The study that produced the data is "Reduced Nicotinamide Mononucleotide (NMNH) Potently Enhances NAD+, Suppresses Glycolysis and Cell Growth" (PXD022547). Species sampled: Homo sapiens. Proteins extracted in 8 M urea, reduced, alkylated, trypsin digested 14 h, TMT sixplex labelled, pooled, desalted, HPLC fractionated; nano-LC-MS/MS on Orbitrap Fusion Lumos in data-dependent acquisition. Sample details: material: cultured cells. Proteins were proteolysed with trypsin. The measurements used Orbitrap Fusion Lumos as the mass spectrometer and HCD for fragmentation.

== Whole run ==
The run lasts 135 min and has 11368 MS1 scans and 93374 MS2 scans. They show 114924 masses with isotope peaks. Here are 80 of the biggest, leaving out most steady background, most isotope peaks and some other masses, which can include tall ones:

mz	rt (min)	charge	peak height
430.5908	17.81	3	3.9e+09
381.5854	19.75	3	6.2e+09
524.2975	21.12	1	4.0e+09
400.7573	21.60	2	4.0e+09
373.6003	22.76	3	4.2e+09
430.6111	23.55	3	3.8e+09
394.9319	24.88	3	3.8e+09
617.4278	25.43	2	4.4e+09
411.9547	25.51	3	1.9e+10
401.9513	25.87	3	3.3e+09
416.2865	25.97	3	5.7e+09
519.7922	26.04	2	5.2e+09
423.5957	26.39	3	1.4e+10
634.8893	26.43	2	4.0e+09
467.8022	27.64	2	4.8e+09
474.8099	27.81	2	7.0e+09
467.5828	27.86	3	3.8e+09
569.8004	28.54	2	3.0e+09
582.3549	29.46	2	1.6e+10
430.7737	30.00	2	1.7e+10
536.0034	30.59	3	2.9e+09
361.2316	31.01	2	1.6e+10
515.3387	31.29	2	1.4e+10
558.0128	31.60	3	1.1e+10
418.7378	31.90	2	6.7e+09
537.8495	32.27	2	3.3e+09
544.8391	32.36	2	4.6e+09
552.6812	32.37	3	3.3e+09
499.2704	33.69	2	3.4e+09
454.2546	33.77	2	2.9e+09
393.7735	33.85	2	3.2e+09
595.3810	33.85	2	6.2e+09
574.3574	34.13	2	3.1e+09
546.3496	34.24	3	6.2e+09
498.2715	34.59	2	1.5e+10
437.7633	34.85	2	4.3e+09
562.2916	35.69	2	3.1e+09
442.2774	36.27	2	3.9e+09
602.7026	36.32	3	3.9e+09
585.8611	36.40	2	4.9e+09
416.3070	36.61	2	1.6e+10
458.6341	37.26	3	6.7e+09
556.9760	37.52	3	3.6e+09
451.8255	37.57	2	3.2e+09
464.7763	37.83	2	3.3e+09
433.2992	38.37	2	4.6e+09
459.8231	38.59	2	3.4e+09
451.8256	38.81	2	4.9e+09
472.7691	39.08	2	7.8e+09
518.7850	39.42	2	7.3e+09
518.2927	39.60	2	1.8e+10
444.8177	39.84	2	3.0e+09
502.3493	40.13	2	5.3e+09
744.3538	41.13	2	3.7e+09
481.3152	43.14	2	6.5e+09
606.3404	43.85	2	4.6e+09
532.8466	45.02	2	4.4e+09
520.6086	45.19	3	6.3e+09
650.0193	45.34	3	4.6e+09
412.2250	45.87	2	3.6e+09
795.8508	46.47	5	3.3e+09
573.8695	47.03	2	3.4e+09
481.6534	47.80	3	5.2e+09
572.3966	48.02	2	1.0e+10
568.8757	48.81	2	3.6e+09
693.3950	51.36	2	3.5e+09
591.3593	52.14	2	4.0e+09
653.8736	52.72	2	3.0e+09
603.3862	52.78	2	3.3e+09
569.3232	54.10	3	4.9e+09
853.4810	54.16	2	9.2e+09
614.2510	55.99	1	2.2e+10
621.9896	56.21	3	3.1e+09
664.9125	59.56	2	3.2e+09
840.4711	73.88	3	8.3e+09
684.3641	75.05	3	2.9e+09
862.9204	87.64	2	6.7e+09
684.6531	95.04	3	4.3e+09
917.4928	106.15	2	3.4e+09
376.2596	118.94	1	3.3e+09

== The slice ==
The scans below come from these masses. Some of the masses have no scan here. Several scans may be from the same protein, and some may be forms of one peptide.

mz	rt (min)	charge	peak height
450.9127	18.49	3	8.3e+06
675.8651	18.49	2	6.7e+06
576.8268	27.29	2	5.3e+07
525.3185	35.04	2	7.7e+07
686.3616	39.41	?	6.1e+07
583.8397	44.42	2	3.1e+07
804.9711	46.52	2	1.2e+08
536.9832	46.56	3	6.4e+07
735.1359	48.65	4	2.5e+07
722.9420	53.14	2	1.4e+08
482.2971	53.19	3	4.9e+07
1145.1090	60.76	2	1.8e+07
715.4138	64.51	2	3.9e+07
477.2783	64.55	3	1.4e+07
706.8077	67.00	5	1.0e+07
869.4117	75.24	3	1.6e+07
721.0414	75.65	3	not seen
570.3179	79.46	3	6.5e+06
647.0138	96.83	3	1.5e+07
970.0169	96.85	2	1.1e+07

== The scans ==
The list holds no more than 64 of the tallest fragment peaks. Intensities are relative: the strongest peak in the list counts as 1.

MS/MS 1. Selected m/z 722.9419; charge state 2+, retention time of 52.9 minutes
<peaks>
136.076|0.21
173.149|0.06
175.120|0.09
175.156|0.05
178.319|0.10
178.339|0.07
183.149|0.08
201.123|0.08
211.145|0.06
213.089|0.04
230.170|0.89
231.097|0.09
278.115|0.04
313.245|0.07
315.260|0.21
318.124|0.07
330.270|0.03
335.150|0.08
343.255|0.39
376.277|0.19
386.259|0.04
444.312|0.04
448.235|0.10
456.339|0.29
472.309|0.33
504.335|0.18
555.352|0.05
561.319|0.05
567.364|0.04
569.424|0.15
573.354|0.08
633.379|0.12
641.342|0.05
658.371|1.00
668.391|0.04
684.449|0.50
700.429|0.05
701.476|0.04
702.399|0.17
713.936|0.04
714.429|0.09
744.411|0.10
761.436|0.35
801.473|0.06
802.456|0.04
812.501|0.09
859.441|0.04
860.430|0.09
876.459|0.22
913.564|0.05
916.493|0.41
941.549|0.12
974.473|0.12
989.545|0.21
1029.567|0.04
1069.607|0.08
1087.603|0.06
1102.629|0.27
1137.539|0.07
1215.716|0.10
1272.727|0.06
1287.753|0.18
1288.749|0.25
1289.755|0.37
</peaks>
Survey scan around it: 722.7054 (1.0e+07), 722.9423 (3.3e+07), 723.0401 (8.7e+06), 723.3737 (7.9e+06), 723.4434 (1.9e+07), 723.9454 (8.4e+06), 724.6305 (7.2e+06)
Call: (tmt)-LLLDQEQK(tmt) 0.99
Explained peaks: [(376.28, "y1"), (504.34, "y2"), (633.38, "y3"), (761.44, "y4"), (876.46, "y5"), (989.55, "y6"), (1102.63, "y7"), (343.26, "b1"), (456.34, "b2"), (569.42, "b3"), (684.45, "b4"), (812.50, "b5"), (941.55, "b6"), (1069.61, "b7"), (744.41, "y4-NH3"), (859.44, "y5-NH3"), (315.26, "a1"), (713.94, "parent-H2O(2+)"), (714.43, "parent-NH3(2+)"), (230.17, "cleaved tag")]

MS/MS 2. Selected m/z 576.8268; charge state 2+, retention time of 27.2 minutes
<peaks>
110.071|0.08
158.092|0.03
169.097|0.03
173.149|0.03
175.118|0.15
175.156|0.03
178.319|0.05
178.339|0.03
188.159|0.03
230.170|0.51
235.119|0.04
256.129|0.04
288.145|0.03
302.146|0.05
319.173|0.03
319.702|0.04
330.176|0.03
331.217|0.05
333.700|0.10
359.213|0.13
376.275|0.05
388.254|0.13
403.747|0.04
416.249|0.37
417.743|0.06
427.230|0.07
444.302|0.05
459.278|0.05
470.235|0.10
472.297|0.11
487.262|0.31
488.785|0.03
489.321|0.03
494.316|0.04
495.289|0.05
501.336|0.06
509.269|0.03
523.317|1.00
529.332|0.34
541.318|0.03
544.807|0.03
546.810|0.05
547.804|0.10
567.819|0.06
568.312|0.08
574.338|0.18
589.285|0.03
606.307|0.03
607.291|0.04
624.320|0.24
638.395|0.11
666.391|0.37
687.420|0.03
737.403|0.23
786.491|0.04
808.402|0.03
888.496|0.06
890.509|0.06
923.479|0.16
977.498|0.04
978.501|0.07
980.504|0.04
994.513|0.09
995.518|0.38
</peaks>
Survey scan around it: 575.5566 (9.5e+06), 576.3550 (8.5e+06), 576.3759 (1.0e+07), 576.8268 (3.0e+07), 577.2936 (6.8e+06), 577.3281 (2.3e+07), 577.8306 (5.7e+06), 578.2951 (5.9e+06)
Call: (tmt)-WIHPASGR 0.99
Explained peaks: [(175.12, "y1"), (319.17, "y3"), (487.26, "y5"), (624.32, "y6"), (737.40, "y7"), (416.25, "b1"), (529.33, "b2"), (666.39, "b3"), (417.74, "b5(2+)"), (158.09, "y1-NH3"), (302.15, "y3-NH3"), (470.24, "y5-NH3"), (606.31, "y6-H2O"), (607.29, "y6-NH3"), (388.25, "a1"), (501.34, "a2"), (638.40, "a3"), (567.82, "parent-H2O(2+)"), (568.31, "parent-NH3(2+)"), (169.10, "int. PA"), (235.12, "int. HP"), (256.13, "int. PAS"), (110.07, "imm. H"), (230.17, "cleaved tag")]

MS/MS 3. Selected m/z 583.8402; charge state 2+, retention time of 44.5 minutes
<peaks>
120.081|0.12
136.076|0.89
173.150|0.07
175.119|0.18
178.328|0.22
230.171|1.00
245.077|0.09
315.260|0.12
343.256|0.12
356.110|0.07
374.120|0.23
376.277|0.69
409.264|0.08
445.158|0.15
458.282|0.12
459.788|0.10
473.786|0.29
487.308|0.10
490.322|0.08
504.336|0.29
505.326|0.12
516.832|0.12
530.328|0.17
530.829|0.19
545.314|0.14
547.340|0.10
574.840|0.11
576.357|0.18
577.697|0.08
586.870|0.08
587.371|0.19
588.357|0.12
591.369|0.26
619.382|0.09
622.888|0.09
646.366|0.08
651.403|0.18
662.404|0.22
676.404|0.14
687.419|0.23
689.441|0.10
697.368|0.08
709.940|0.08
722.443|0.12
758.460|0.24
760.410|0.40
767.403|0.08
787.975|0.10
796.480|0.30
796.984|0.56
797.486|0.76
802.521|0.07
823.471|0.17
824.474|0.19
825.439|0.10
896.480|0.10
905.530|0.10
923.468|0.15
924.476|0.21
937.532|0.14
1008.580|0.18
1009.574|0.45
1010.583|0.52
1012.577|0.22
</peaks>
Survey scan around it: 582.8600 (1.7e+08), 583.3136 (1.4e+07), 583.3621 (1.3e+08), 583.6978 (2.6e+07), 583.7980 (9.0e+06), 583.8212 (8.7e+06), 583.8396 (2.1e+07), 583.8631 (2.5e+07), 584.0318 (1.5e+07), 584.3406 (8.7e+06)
Call: (tmt)-GITSVAFSR 0.80
Explained peaks: [(175.12, "y1"), (767.40, "y7"), (588.36, "b4"), (687.42, "b5"), (758.46, "b6"), (905.53, "b7"), (574.84, "parent-H2O(2+)"), (120.08, "imm. F"), (230.17, "cleaved tag")]

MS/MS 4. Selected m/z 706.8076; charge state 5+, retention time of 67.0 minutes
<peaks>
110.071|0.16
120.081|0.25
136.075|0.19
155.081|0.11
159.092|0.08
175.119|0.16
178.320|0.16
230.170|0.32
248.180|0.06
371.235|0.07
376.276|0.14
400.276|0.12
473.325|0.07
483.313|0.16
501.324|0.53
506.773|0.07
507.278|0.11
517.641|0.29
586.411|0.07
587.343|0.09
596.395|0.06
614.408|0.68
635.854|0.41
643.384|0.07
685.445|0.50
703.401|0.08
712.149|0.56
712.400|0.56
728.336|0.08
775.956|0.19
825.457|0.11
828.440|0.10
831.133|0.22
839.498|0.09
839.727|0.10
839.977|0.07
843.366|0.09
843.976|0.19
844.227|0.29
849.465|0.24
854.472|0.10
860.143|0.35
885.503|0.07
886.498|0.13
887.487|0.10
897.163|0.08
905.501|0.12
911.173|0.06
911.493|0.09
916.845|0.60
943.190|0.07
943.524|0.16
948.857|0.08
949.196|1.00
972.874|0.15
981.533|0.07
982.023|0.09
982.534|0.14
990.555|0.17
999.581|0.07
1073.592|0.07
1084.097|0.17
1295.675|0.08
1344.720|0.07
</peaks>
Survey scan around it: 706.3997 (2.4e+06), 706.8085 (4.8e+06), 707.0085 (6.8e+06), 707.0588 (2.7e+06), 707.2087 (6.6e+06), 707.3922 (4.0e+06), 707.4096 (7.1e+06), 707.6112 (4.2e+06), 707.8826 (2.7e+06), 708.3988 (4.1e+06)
Call: (tmt)-GLTLAPGLSPARPLFGSDFEK(tmt)EK(tmt)QQR 0.90
Explained peaks: [(175.12, "y1"), (775.96, "y8(2+)"), (517.64, "y8(3+)"), (905.50, "y11(2+)"), (1084.10, "y14(2+)"), (831.13, "y17(3+)"), (860.14, "y18(3+)"), (916.85, "y20(3+)"), (949.20, "y21(3+)"), (972.87, "y22(3+)"), (400.28, "b2"), (501.32, "b3"), (614.41, "b4"), (685.45, "b5"), (990.56, "b18(2+)"), (483.31, "b3-H2O"), (596.40, "b4-H2O"), (473.33, "a3"), (586.41, "a4"), (703.40, "parent-NH3(5+)"), (155.08, "int. PG"), (120.08, "imm. F"), (230.17, "cleaved tag")]

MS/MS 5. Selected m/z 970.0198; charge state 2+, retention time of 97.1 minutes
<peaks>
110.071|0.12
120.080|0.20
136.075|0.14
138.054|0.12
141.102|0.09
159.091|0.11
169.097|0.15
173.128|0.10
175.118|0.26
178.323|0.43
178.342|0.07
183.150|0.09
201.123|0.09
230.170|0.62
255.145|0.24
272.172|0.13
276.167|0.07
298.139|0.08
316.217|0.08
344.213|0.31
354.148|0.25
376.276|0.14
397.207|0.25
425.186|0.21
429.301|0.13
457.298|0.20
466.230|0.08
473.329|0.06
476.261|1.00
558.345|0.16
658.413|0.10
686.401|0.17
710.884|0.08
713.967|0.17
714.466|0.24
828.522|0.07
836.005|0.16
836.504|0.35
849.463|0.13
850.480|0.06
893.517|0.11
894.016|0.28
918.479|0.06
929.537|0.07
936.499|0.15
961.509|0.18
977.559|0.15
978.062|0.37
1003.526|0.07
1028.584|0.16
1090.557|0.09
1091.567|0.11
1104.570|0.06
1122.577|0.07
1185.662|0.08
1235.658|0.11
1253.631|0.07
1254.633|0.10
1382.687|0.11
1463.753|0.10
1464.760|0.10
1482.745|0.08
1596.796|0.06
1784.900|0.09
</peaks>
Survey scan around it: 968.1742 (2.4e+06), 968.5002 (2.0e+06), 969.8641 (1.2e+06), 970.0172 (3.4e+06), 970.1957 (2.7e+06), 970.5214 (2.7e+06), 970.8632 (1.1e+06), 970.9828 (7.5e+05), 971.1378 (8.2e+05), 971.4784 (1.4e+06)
Call: (tmt)-NLTQYSWLLDGFPR 0.99
Explained peaks: [(175.12, "y1"), (272.17, "y2"), (476.26, "y4"), (1003.53, "y8"), (1090.56, "y9"), (1253.63, "y10"), (1482.75, "y12"), (344.21, "b1"), (457.30, "b2"), (558.35, "b3"), (686.40, "b4"), (849.46, "b5"), (936.50, "b6"), (1122.58, "b7"), (1235.66, "b8"), (255.15, "y2-NH3"), (918.48, "b6-H2O"), (1104.57, "b7-H2O"), (316.22, "a1"), (429.30, "a2"), (658.41, "a4"), (961.51, "parent-NH3(2+)"), (120.08, "imm. F"), (136.08, "imm. Y"), (159.09, "imm. W"), (230.17, "cleaved tag"), (1091.57, "y9 iso1"), (1254.63, "y10 iso1")]

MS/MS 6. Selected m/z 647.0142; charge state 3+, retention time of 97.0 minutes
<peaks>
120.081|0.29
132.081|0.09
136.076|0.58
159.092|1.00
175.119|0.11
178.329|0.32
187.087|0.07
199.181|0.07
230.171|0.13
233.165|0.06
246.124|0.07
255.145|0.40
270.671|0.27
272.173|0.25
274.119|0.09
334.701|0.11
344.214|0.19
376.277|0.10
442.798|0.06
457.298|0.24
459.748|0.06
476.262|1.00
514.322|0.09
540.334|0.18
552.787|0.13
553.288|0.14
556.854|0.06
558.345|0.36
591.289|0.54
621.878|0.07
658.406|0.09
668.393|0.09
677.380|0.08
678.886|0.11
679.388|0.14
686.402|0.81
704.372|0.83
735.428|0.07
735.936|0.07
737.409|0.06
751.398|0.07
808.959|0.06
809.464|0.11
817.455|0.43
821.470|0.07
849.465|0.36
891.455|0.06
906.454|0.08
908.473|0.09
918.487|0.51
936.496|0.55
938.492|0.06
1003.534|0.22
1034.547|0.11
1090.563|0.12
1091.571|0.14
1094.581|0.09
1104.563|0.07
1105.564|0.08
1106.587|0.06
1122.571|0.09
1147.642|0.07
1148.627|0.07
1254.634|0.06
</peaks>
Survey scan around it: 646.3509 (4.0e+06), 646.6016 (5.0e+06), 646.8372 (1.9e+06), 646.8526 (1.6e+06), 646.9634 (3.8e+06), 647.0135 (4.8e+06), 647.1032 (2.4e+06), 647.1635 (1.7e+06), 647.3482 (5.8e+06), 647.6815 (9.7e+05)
Same neutral mass as scan 5, in a different charge state and at about the same time. The peaks in common include scan 5's b5, b6, b7, y1, y2, y4, y8 and y9.
Call: (tmt)-NLTQYSWLLDGFPR 0.99
Explained peaks: [(175.12, "y1"), (272.17, "y2"), (476.26, "y4"), (591.29, "y5"), (704.37, "y6"), (817.46, "y7"), (1003.53, "y8"), (1090.56, "y9"), (344.21, "b1"), (457.30, "b2"), (558.35, "b3"), (686.40, "b4"), (849.47, "b5"), (936.50, "b6"), (1122.57, "b7"), (255.15, "y2-NH3"), (540.33, "b3-H2O"), (668.39, "b4-H2O"), (918.49, "b6-H2O"), (1104.56, "b7-H2O"), (658.41, "a4"), (821.47, "a5"), (1094.58, "a7"), (246.12, "int. SW-CO"), (274.12, "int. SW"), (120.08, "imm. F"), (136.08, "imm. Y"), (159.09, "imm. W"), (230.17, "cleaved tag"), (1091.57, "y9 iso1"), (1105.56, "b7-H2O iso1")]

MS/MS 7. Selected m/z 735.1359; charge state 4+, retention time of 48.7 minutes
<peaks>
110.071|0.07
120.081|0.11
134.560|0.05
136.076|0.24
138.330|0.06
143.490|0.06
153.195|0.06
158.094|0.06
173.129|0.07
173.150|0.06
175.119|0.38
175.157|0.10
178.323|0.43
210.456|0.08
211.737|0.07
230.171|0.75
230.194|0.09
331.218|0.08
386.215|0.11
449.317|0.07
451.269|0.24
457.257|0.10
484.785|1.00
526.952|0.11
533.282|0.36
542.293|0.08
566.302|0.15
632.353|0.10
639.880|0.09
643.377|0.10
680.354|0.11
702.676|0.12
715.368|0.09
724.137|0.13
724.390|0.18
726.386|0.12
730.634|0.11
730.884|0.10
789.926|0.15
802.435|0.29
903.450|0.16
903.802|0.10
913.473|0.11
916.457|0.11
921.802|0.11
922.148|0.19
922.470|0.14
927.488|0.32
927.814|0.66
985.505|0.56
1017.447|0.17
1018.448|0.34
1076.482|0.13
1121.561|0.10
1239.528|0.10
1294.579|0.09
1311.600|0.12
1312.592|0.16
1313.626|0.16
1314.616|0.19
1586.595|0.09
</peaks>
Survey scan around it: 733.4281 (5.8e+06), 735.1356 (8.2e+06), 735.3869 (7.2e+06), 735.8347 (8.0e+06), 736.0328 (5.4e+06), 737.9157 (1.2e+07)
Call: (tmt)-TSDVTSTK(tmt)GNEFEDYC(cam)LK(tmt)R 0.90
Explained peaks: [(175.12, "y1"), (484.79, "y5(2+)"), (542.29, "y6(2+)"), (680.35, "y8(2+)"), (802.44, "y16(3+)"), (331.22, "b1"), (533.28, "b3"), (632.35, "b4"), (639.88, "b8(2+)"), (789.93, "b11(2+)"), (985.51, "b14(2+)"), (921.80, "b18(3+)"), (158.09, "y1-NH3"), (903.45, "b7-H2O"), (730.63, "parent-H2O(4+)"), (730.88, "parent-NH3(4+)"), (120.08, "imm. F"), (136.08, "imm. Y"), (230.17, "cleaved tag")]

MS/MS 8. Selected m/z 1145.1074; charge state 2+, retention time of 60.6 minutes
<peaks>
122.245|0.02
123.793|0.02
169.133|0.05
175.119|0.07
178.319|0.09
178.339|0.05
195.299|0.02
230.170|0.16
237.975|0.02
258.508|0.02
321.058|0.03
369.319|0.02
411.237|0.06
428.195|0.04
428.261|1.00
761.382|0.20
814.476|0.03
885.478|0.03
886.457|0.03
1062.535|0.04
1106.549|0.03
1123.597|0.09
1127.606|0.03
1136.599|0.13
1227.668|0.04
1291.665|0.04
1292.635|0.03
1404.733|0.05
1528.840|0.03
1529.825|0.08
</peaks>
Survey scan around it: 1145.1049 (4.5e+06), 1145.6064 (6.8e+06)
Call: K(tmt)AC(cam)GDSTLTQITAGLDPVGR 0.60; or (tmt)-KAC(cam)GDSTLTQITAGLDPVGR 0.30
The fragments leave the site open.
Explained peaks, taking the likeliest candidate: [(175.12, "y1"), (428.26, "y4"), (885.48, "y9"), (1227.67, "y12"), (1528.84, "y15"), (761.38, "b5"), (1062.54, "b8"), (1404.73, "b11"), (411.24, "y4-NH3"), (1136.60, "parent-NH3(2+)"), (230.17, "cleaved tag")]

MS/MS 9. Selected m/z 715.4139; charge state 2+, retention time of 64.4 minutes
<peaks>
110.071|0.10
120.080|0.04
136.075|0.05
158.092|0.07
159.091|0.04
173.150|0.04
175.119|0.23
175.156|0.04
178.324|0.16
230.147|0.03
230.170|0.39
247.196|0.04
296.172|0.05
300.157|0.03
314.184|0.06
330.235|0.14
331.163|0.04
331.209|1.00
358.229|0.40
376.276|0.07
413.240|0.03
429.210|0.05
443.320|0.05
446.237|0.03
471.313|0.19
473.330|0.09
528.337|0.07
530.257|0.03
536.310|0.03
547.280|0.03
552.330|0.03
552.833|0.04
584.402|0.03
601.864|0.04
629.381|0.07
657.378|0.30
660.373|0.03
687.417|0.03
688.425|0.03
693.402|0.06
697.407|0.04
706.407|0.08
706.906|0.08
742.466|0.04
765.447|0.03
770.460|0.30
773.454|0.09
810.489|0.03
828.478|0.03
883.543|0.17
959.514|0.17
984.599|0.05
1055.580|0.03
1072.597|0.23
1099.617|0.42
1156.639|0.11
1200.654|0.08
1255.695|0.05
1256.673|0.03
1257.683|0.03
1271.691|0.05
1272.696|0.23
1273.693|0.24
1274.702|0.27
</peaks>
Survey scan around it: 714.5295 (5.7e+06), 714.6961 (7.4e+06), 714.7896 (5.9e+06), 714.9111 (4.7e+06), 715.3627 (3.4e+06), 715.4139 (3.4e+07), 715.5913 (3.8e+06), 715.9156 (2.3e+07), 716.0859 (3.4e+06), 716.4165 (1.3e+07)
Call: (tmt)-QLGELLTDGVR 0.99
Explained peaks: [(175.12, "y1"), (331.21, "y3"), (446.24, "y4"), (547.28, "y5"), (660.37, "y6"), (773.45, "y7"), (959.51, "y9"), (1072.60, "y10"), (358.23, "b1"), (471.31, "b2"), (528.34, "b3"), (657.38, "b4"), (770.46, "b5"), (883.54, "b6"), (984.60, "b7"), (1099.62, "b8"), (1156.64, "b9"), (1255.70, "b10"), (158.09, "y1-NH3"), (314.18, "y3-NH3"), (429.21, "y4-NH3"), (530.26, "y5-NH3"), (1055.58, "y10-NH3"), (330.24, "a1"), (443.32, "a2"), (629.38, "a4"), (742.47, "a5"), (706.41, "parent-H2O(2+)"), (706.91, "parent-NH3(2+)"), (300.16, "int. LGE"), (413.24, "int. LGEL"), (230.17, "cleaved tag")]

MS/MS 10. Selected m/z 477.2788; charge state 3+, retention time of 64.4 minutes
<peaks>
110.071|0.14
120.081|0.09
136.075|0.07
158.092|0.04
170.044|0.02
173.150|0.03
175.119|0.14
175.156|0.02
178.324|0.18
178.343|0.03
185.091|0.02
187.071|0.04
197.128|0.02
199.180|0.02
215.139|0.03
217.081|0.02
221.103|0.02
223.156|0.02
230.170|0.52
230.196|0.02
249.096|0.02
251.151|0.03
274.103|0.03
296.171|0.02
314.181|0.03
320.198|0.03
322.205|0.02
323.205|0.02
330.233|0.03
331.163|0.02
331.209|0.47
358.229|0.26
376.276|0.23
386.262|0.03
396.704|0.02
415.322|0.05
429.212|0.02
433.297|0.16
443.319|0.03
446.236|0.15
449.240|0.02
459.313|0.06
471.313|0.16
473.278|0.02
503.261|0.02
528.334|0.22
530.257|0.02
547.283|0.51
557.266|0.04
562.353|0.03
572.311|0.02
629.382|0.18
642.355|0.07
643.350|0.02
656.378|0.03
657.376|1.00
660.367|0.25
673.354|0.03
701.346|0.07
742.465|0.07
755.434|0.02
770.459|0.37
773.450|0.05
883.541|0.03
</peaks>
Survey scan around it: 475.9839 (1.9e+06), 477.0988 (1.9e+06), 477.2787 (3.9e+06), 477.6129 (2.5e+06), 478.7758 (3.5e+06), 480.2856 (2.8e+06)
Same neutral mass as scan 9, at another charge and at about the same time. Shared peaks include that scan's b5, b6, y1, y3, y4, y5, y6 and y7.
Call: (tmt)-QLGELLTDGVR 0.99
Explained peaks: [(175.12, "y1"), (331.21, "y3"), (446.24, "y4"), (547.28, "y5"), (660.37, "y6"), (773.45, "y7"), (358.23, "b1"), (471.31, "b2"), (528.33, "b3"), (657.38, "b4"), (770.46, "b5"), (883.54, "b6"), (158.09, "y1-NH3"), (314.18, "y3-NH3"), (429.21, "y4-NH3"), (530.26, "y5-NH3"), (642.36, "y6-H2O"), (755.43, "y7-H2O"), (330.23, "a1"), (443.32, "a2"), (629.38, "a4"), (742.47, "a5"), (187.07, "int. GE"), (197.13, "int. LT-H2O"), (215.14, "int. LT"), (217.08, "int. TD"), (274.10, "int. TDG"), (230.17, "cleaved tag")]

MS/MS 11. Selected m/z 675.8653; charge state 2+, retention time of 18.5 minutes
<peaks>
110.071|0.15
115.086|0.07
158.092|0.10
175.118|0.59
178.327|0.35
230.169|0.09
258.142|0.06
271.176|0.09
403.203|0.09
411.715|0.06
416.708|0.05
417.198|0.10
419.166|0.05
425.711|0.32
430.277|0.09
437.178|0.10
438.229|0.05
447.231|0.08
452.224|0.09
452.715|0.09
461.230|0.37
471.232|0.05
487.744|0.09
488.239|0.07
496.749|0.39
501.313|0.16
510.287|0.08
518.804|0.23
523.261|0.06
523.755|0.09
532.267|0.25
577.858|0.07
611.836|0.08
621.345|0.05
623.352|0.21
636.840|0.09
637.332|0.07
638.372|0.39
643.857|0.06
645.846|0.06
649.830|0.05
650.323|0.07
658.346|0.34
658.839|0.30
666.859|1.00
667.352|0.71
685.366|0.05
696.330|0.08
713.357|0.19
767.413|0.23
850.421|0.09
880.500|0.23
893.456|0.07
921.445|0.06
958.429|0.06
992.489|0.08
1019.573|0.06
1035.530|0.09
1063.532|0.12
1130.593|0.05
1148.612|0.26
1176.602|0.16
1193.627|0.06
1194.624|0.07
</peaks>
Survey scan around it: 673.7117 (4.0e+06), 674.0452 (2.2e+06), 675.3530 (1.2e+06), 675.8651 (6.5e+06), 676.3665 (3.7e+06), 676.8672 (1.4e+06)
Call: QGERLEHAAALR 0.99
Explained peaks: [(175.12, "y1"), (430.28, "y4"), (501.31, "y5"), (638.37, "y6"), (767.41, "y7"), (880.50, "y8"), (518.80, "y9(2+)"), (611.84, "y11(2+)"), (471.23, "b4"), (713.36, "b6"), (850.42, "b7"), (425.71, "b7(2+)"), (921.45, "b8"), (461.23, "b8(2+)"), (992.49, "b9"), (496.75, "b9(2+)"), (1063.53, "b10"), (532.27, "b10(2+)"), (1176.60, "b11"), (271.18, "y2-NH3"), (621.35, "y6-NH3"), (1019.57, "y9-NH3"), (510.29, "y9-NH3(2+)"), (1148.61, "y10-NH3"), (696.33, "b6-NH3"), (416.71, "b7-H2O(2+)"), (417.20, "b7-NH3(2+)"), (452.22, "b8-H2O(2+)"), (452.72, "b8-NH3(2+)"), (487.74, "b9-H2O(2+)"), (488.24, "b9-NH3(2+)"), (523.26, "b10-H2O(2+)"), (523.76, "b10-NH3(2+)"), (158.09, "a2"), (685.37, "a6"), (893.46, "a8"), (1035.53, "a10"), (666.86, "parent-H2O(2+)"), (667.35, "parent-NH3(2+)"), (110.07, "imm. H")]

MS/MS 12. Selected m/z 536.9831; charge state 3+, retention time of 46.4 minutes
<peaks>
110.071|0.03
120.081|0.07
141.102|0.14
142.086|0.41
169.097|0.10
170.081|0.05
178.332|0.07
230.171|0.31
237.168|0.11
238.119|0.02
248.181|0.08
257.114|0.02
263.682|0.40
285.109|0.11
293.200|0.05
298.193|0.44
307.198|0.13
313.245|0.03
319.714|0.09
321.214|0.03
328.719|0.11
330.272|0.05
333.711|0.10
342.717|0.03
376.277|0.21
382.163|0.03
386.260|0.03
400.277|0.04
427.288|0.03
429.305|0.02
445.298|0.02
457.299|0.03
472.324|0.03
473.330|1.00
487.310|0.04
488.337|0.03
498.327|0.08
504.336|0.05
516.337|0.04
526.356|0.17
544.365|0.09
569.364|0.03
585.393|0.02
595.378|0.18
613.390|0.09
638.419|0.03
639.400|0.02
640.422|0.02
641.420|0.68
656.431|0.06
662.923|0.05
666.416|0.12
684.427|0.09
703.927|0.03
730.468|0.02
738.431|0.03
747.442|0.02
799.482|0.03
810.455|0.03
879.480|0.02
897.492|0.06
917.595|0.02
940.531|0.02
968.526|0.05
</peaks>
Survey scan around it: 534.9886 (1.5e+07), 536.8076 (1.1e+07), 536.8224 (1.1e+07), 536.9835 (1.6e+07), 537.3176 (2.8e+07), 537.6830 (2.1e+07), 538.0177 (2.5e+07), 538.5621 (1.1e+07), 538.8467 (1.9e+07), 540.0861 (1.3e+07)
Call: (ac)-PEPSK(tmt)SAPAPK(tmt) 0.99
Explained peaks: [(376.28, "y1"), (473.33, "y2"), (237.17, "y2(2+)"), (544.37, "y3"), (641.42, "y4"), (321.21, "y4(2+)"), (799.48, "y6"), (810.46, "b5"), (897.49, "b6"), (968.53, "b7"), (526.36, "y3-H2O"), (613.39, "y8-H2O(2+)"), (879.48, "b6-H2O"), (940.53, "a7"), (498.33, "int. K(tmt)SA-H2O"), (516.34, "int. K(tmt)SA"), (230.17, "cleaved tag")]

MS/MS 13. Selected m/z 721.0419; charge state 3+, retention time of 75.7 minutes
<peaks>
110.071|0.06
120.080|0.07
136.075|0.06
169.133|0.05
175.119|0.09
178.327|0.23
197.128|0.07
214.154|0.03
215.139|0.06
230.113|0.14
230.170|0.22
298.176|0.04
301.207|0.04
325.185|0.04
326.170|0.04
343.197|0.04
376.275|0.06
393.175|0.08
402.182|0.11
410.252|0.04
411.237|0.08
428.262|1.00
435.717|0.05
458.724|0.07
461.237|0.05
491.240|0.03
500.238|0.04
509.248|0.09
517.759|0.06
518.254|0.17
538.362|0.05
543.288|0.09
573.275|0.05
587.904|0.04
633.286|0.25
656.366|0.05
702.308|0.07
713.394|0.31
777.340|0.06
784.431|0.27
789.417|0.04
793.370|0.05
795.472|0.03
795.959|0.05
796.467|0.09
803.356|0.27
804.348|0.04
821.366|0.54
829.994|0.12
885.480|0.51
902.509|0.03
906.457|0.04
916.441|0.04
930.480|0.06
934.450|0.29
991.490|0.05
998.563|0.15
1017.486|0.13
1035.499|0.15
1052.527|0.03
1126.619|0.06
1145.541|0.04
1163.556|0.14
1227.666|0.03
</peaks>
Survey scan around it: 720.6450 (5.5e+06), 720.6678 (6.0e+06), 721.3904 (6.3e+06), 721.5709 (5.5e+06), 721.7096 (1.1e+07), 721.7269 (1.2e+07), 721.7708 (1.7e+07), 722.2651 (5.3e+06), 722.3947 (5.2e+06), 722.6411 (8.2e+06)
Call: (tmt)-AC(cam)GDSTLTQITAGLDPVGR 0.99
Explained peaks: [(175.12, "y1"), (428.26, "y4"), (543.29, "y5"), (656.37, "y6"), (713.39, "y7"), (784.43, "y8"), (885.48, "y9"), (998.56, "y10"), (1126.62, "y11"), (1227.67, "y12"), (301.21, "b1"), (461.24, "b2"), (518.25, "b3"), (633.29, "b4"), (821.37, "b6"), (934.45, "b7"), (1035.50, "b8"), (1163.56, "b9"), (410.25, "y4-H2O"), (411.24, "y4-NH3"), (702.31, "b5-H2O"), (803.36, "b6-H2O"), (916.44, "b7-H2O"), (1017.49, "b8-H2O"), (1145.54, "b9-H2O"), (793.37, "a6"), (906.46, "a7"), (169.13, "int. PV-CO"), (197.13, "int. PV"), (215.14, "int. TL"), (230.11, "int. TQ"), (325.19, "int. LTQ-H2O"), (326.17, "int. LDP"), (343.20, "int. LTQ"), (230.17, "cleaved tag")]

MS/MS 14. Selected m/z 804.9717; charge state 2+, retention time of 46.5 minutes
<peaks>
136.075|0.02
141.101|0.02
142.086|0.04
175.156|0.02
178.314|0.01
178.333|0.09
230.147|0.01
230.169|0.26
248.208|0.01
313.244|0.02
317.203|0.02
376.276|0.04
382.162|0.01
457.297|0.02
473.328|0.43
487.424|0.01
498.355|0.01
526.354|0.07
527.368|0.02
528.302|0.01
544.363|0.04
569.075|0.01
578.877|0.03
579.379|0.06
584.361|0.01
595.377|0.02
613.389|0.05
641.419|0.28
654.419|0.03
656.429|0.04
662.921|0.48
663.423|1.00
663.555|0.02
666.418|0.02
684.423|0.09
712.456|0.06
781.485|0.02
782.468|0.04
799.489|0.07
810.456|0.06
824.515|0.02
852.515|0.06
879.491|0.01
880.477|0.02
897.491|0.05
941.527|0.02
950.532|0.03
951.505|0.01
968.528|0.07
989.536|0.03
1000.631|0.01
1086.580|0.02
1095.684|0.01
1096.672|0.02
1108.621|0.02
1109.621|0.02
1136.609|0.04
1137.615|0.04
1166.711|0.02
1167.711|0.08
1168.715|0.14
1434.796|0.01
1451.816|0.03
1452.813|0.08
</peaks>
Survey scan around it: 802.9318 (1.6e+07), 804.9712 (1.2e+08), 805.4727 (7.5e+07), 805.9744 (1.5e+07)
Same neutral mass as scan 12, in a different charge state and at about the same time. Recurring here: that scan's b5, b6, b7, y1, y2, y3, y4 and y6.
Call: (ac)-PEPSK(tmt)SAPAPK(tmt) 0.99
Explained peaks: [(376.28, "y1"), (473.33, "y2"), (544.36, "y3"), (641.42, "y4"), (712.46, "y5"), (799.49, "y6"), (578.88, "y7(2+)"), (810.46, "b5"), (897.49, "b6"), (968.53, "b7"), (1136.61, "b9"), (526.35, "y3-H2O"), (781.49, "y6-H2O"), (782.47, "y6-NH3"), (613.39, "y8-H2O(2+)"), (951.51, "b7-NH3"), (1108.62, "a9"), (230.17, "cleaved tag"), (1109.62, "a9 iso1"), (1137.62, "b9 iso1")]

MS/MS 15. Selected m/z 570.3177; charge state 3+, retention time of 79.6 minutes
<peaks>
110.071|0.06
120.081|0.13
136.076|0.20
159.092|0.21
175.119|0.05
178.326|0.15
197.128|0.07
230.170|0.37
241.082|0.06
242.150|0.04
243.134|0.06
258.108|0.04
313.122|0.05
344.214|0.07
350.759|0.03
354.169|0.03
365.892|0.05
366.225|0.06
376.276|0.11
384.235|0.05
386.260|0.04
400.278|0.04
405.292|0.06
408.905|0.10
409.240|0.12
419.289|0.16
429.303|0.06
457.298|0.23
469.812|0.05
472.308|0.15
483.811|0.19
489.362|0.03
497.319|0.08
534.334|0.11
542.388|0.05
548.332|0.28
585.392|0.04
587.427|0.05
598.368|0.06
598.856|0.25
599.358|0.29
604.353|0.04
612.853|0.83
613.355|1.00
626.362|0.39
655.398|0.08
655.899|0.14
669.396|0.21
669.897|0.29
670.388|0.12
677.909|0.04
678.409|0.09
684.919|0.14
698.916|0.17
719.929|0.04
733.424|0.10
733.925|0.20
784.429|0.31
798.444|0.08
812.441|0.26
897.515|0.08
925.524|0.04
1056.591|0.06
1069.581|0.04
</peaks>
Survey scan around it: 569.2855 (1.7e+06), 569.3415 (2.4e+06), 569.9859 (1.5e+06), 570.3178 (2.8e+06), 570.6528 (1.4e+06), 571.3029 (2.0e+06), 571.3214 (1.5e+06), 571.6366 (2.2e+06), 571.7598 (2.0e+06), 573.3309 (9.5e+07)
Call: RNLIEWLNK(tmt)YM 0.99
Explained peaks: [(313.12, "y2"), (784.43, "y4"), (897.52, "y5"), (384.24, "b3"), (497.32, "b4"), (626.36, "b5"), (812.44, "b6"), (925.52, "b7"), (698.92, "b9(2+)"), (366.23, "b3-H2O"), (598.37, "a5"), (585.39, "int. LNK(tmt)"), (136.08, "imm. Y"), (159.09, "imm. W"), (230.17, "cleaved tag")]

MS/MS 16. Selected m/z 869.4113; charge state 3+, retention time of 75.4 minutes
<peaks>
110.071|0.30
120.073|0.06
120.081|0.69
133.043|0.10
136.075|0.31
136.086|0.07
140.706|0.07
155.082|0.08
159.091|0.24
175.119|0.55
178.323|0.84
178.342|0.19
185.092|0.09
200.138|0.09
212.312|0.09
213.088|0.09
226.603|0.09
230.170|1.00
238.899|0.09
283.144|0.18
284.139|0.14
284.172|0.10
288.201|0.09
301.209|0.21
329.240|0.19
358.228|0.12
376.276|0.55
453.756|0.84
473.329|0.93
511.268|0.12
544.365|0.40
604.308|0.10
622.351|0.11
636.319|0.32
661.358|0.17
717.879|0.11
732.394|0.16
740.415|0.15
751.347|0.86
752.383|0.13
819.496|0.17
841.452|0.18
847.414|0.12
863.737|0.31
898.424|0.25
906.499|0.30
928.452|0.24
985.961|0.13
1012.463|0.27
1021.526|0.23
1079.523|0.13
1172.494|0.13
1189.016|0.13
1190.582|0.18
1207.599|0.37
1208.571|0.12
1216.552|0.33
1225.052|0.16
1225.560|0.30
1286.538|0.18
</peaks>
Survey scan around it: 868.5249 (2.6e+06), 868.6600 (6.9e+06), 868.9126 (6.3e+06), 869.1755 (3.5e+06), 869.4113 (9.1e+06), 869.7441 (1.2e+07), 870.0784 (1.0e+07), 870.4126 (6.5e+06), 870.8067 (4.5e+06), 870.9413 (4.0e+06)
Call: (tmt)-AGYDDFNC(cam)NIWDAMK(tmt)GDR 0.99
Explained peaks: [(175.12, "y1"), (906.50, "y6"), (453.76, "y6(2+)"), (1021.53, "y7"), (511.27, "y7(2+)"), (1207.60, "y8"), (604.31, "y8(2+)"), (717.88, "y10(2+)"), (928.45, "y13(2+)"), (985.96, "y14(2+)"), (301.21, "b1"), (358.23, "b2"), (636.32, "b4"), (751.35, "b5"), (898.42, "b6"), (1012.46, "b7"), (1172.49, "b8"), (1286.54, "b9"), (1216.55, "b17(2+)"), (1190.58, "y8-NH3"), (863.74, "parent-NH3(3+)"), (661.36, "int. MK(tmt)GD"), (120.08, "imm. F"), (133.04, "imm. C(cam)"), (136.08, "imm. Y"), (159.09, "imm. W"), (230.17, "cleaved tag")]

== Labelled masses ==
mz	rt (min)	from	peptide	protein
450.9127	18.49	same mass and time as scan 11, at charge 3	QGERLEHAAALR	GRIPAP1
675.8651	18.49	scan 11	QGERLEHAAALR	GRIPAP1
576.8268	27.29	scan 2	(tmt)-WIHPASGR	AK3
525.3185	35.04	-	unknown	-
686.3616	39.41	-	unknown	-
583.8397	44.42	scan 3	(tmt)-GITSVAFSR (uncertain)	GNB2, if the peptide is right
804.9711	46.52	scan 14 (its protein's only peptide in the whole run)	(ac)-PEPSK(tmt)SAPAPK(tmt)	H2BC15 (or a close relative) (rests on one peptide)
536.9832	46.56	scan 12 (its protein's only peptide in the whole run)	(ac)-PEPSK(tmt)SAPAPK(tmt)	H2BC15 (or a close relative) (rests on one peptide)
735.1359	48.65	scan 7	(tmt)-TSDVTSTK(tmt)GNEFEDYC(cam)LK(tmt)R	DDX6
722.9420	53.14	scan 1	(tmt)-LLLDQEQK(tmt)	DNAJC8
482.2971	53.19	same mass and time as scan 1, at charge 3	(tmt)-LLLDQEQK(tmt)	DNAJC8
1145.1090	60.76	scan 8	K(tmt)AC(cam)GDSTLTQITAGLDPVGR (site uncertain)	GNB2
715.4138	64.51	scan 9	(tmt)-QLGELLTDGVR	IRF2BP1
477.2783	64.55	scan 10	(tmt)-QLGELLTDGVR	IRF2BP1
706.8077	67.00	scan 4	(tmt)-GLTLAPGLSPARPLFGSDFEK(tmt)EK(tmt)QQR	IRF2BP1
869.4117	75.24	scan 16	(tmt)-AGYDDFNC(cam)NIWDAMK(tmt)GDR	GNB2
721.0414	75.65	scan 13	(tmt)-AC(cam)GDSTLTQITAGLDPVGR	GNB2
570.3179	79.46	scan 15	RNLIEWLNK(tmt)YM	CMBL
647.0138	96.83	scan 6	(tmt)-NLTQYSWLLDGFPR	AK3
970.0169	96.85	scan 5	(tmt)-NLTQYSWLLDGFPR	AK3

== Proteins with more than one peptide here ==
- Scans 2, 5 and 6: 2 peptides of GTP:AMP phosphotransferase AK3, mitochondrial (AK3, Q9UIJ7). These scans cover residues 81-94 and 129-136 of its 227 residues.
- Scans 4, 9 and 10: 2 peptides of Interferon regulatory factor 2-binding protein 1 (IRF2BP1, Q8IU81). These scans cover residues 178-203 and 329-339 of its 584 residues.
- Scans 8, 13 and 16: 3 peptides of Guanine nucleotide-binding protein G(I)/G(S)/G(T) subunit beta-2 (GNB2, P62879). These scans cover residues 23-42 and 287-304 of its 340 residues. Scan 3 may belong here too.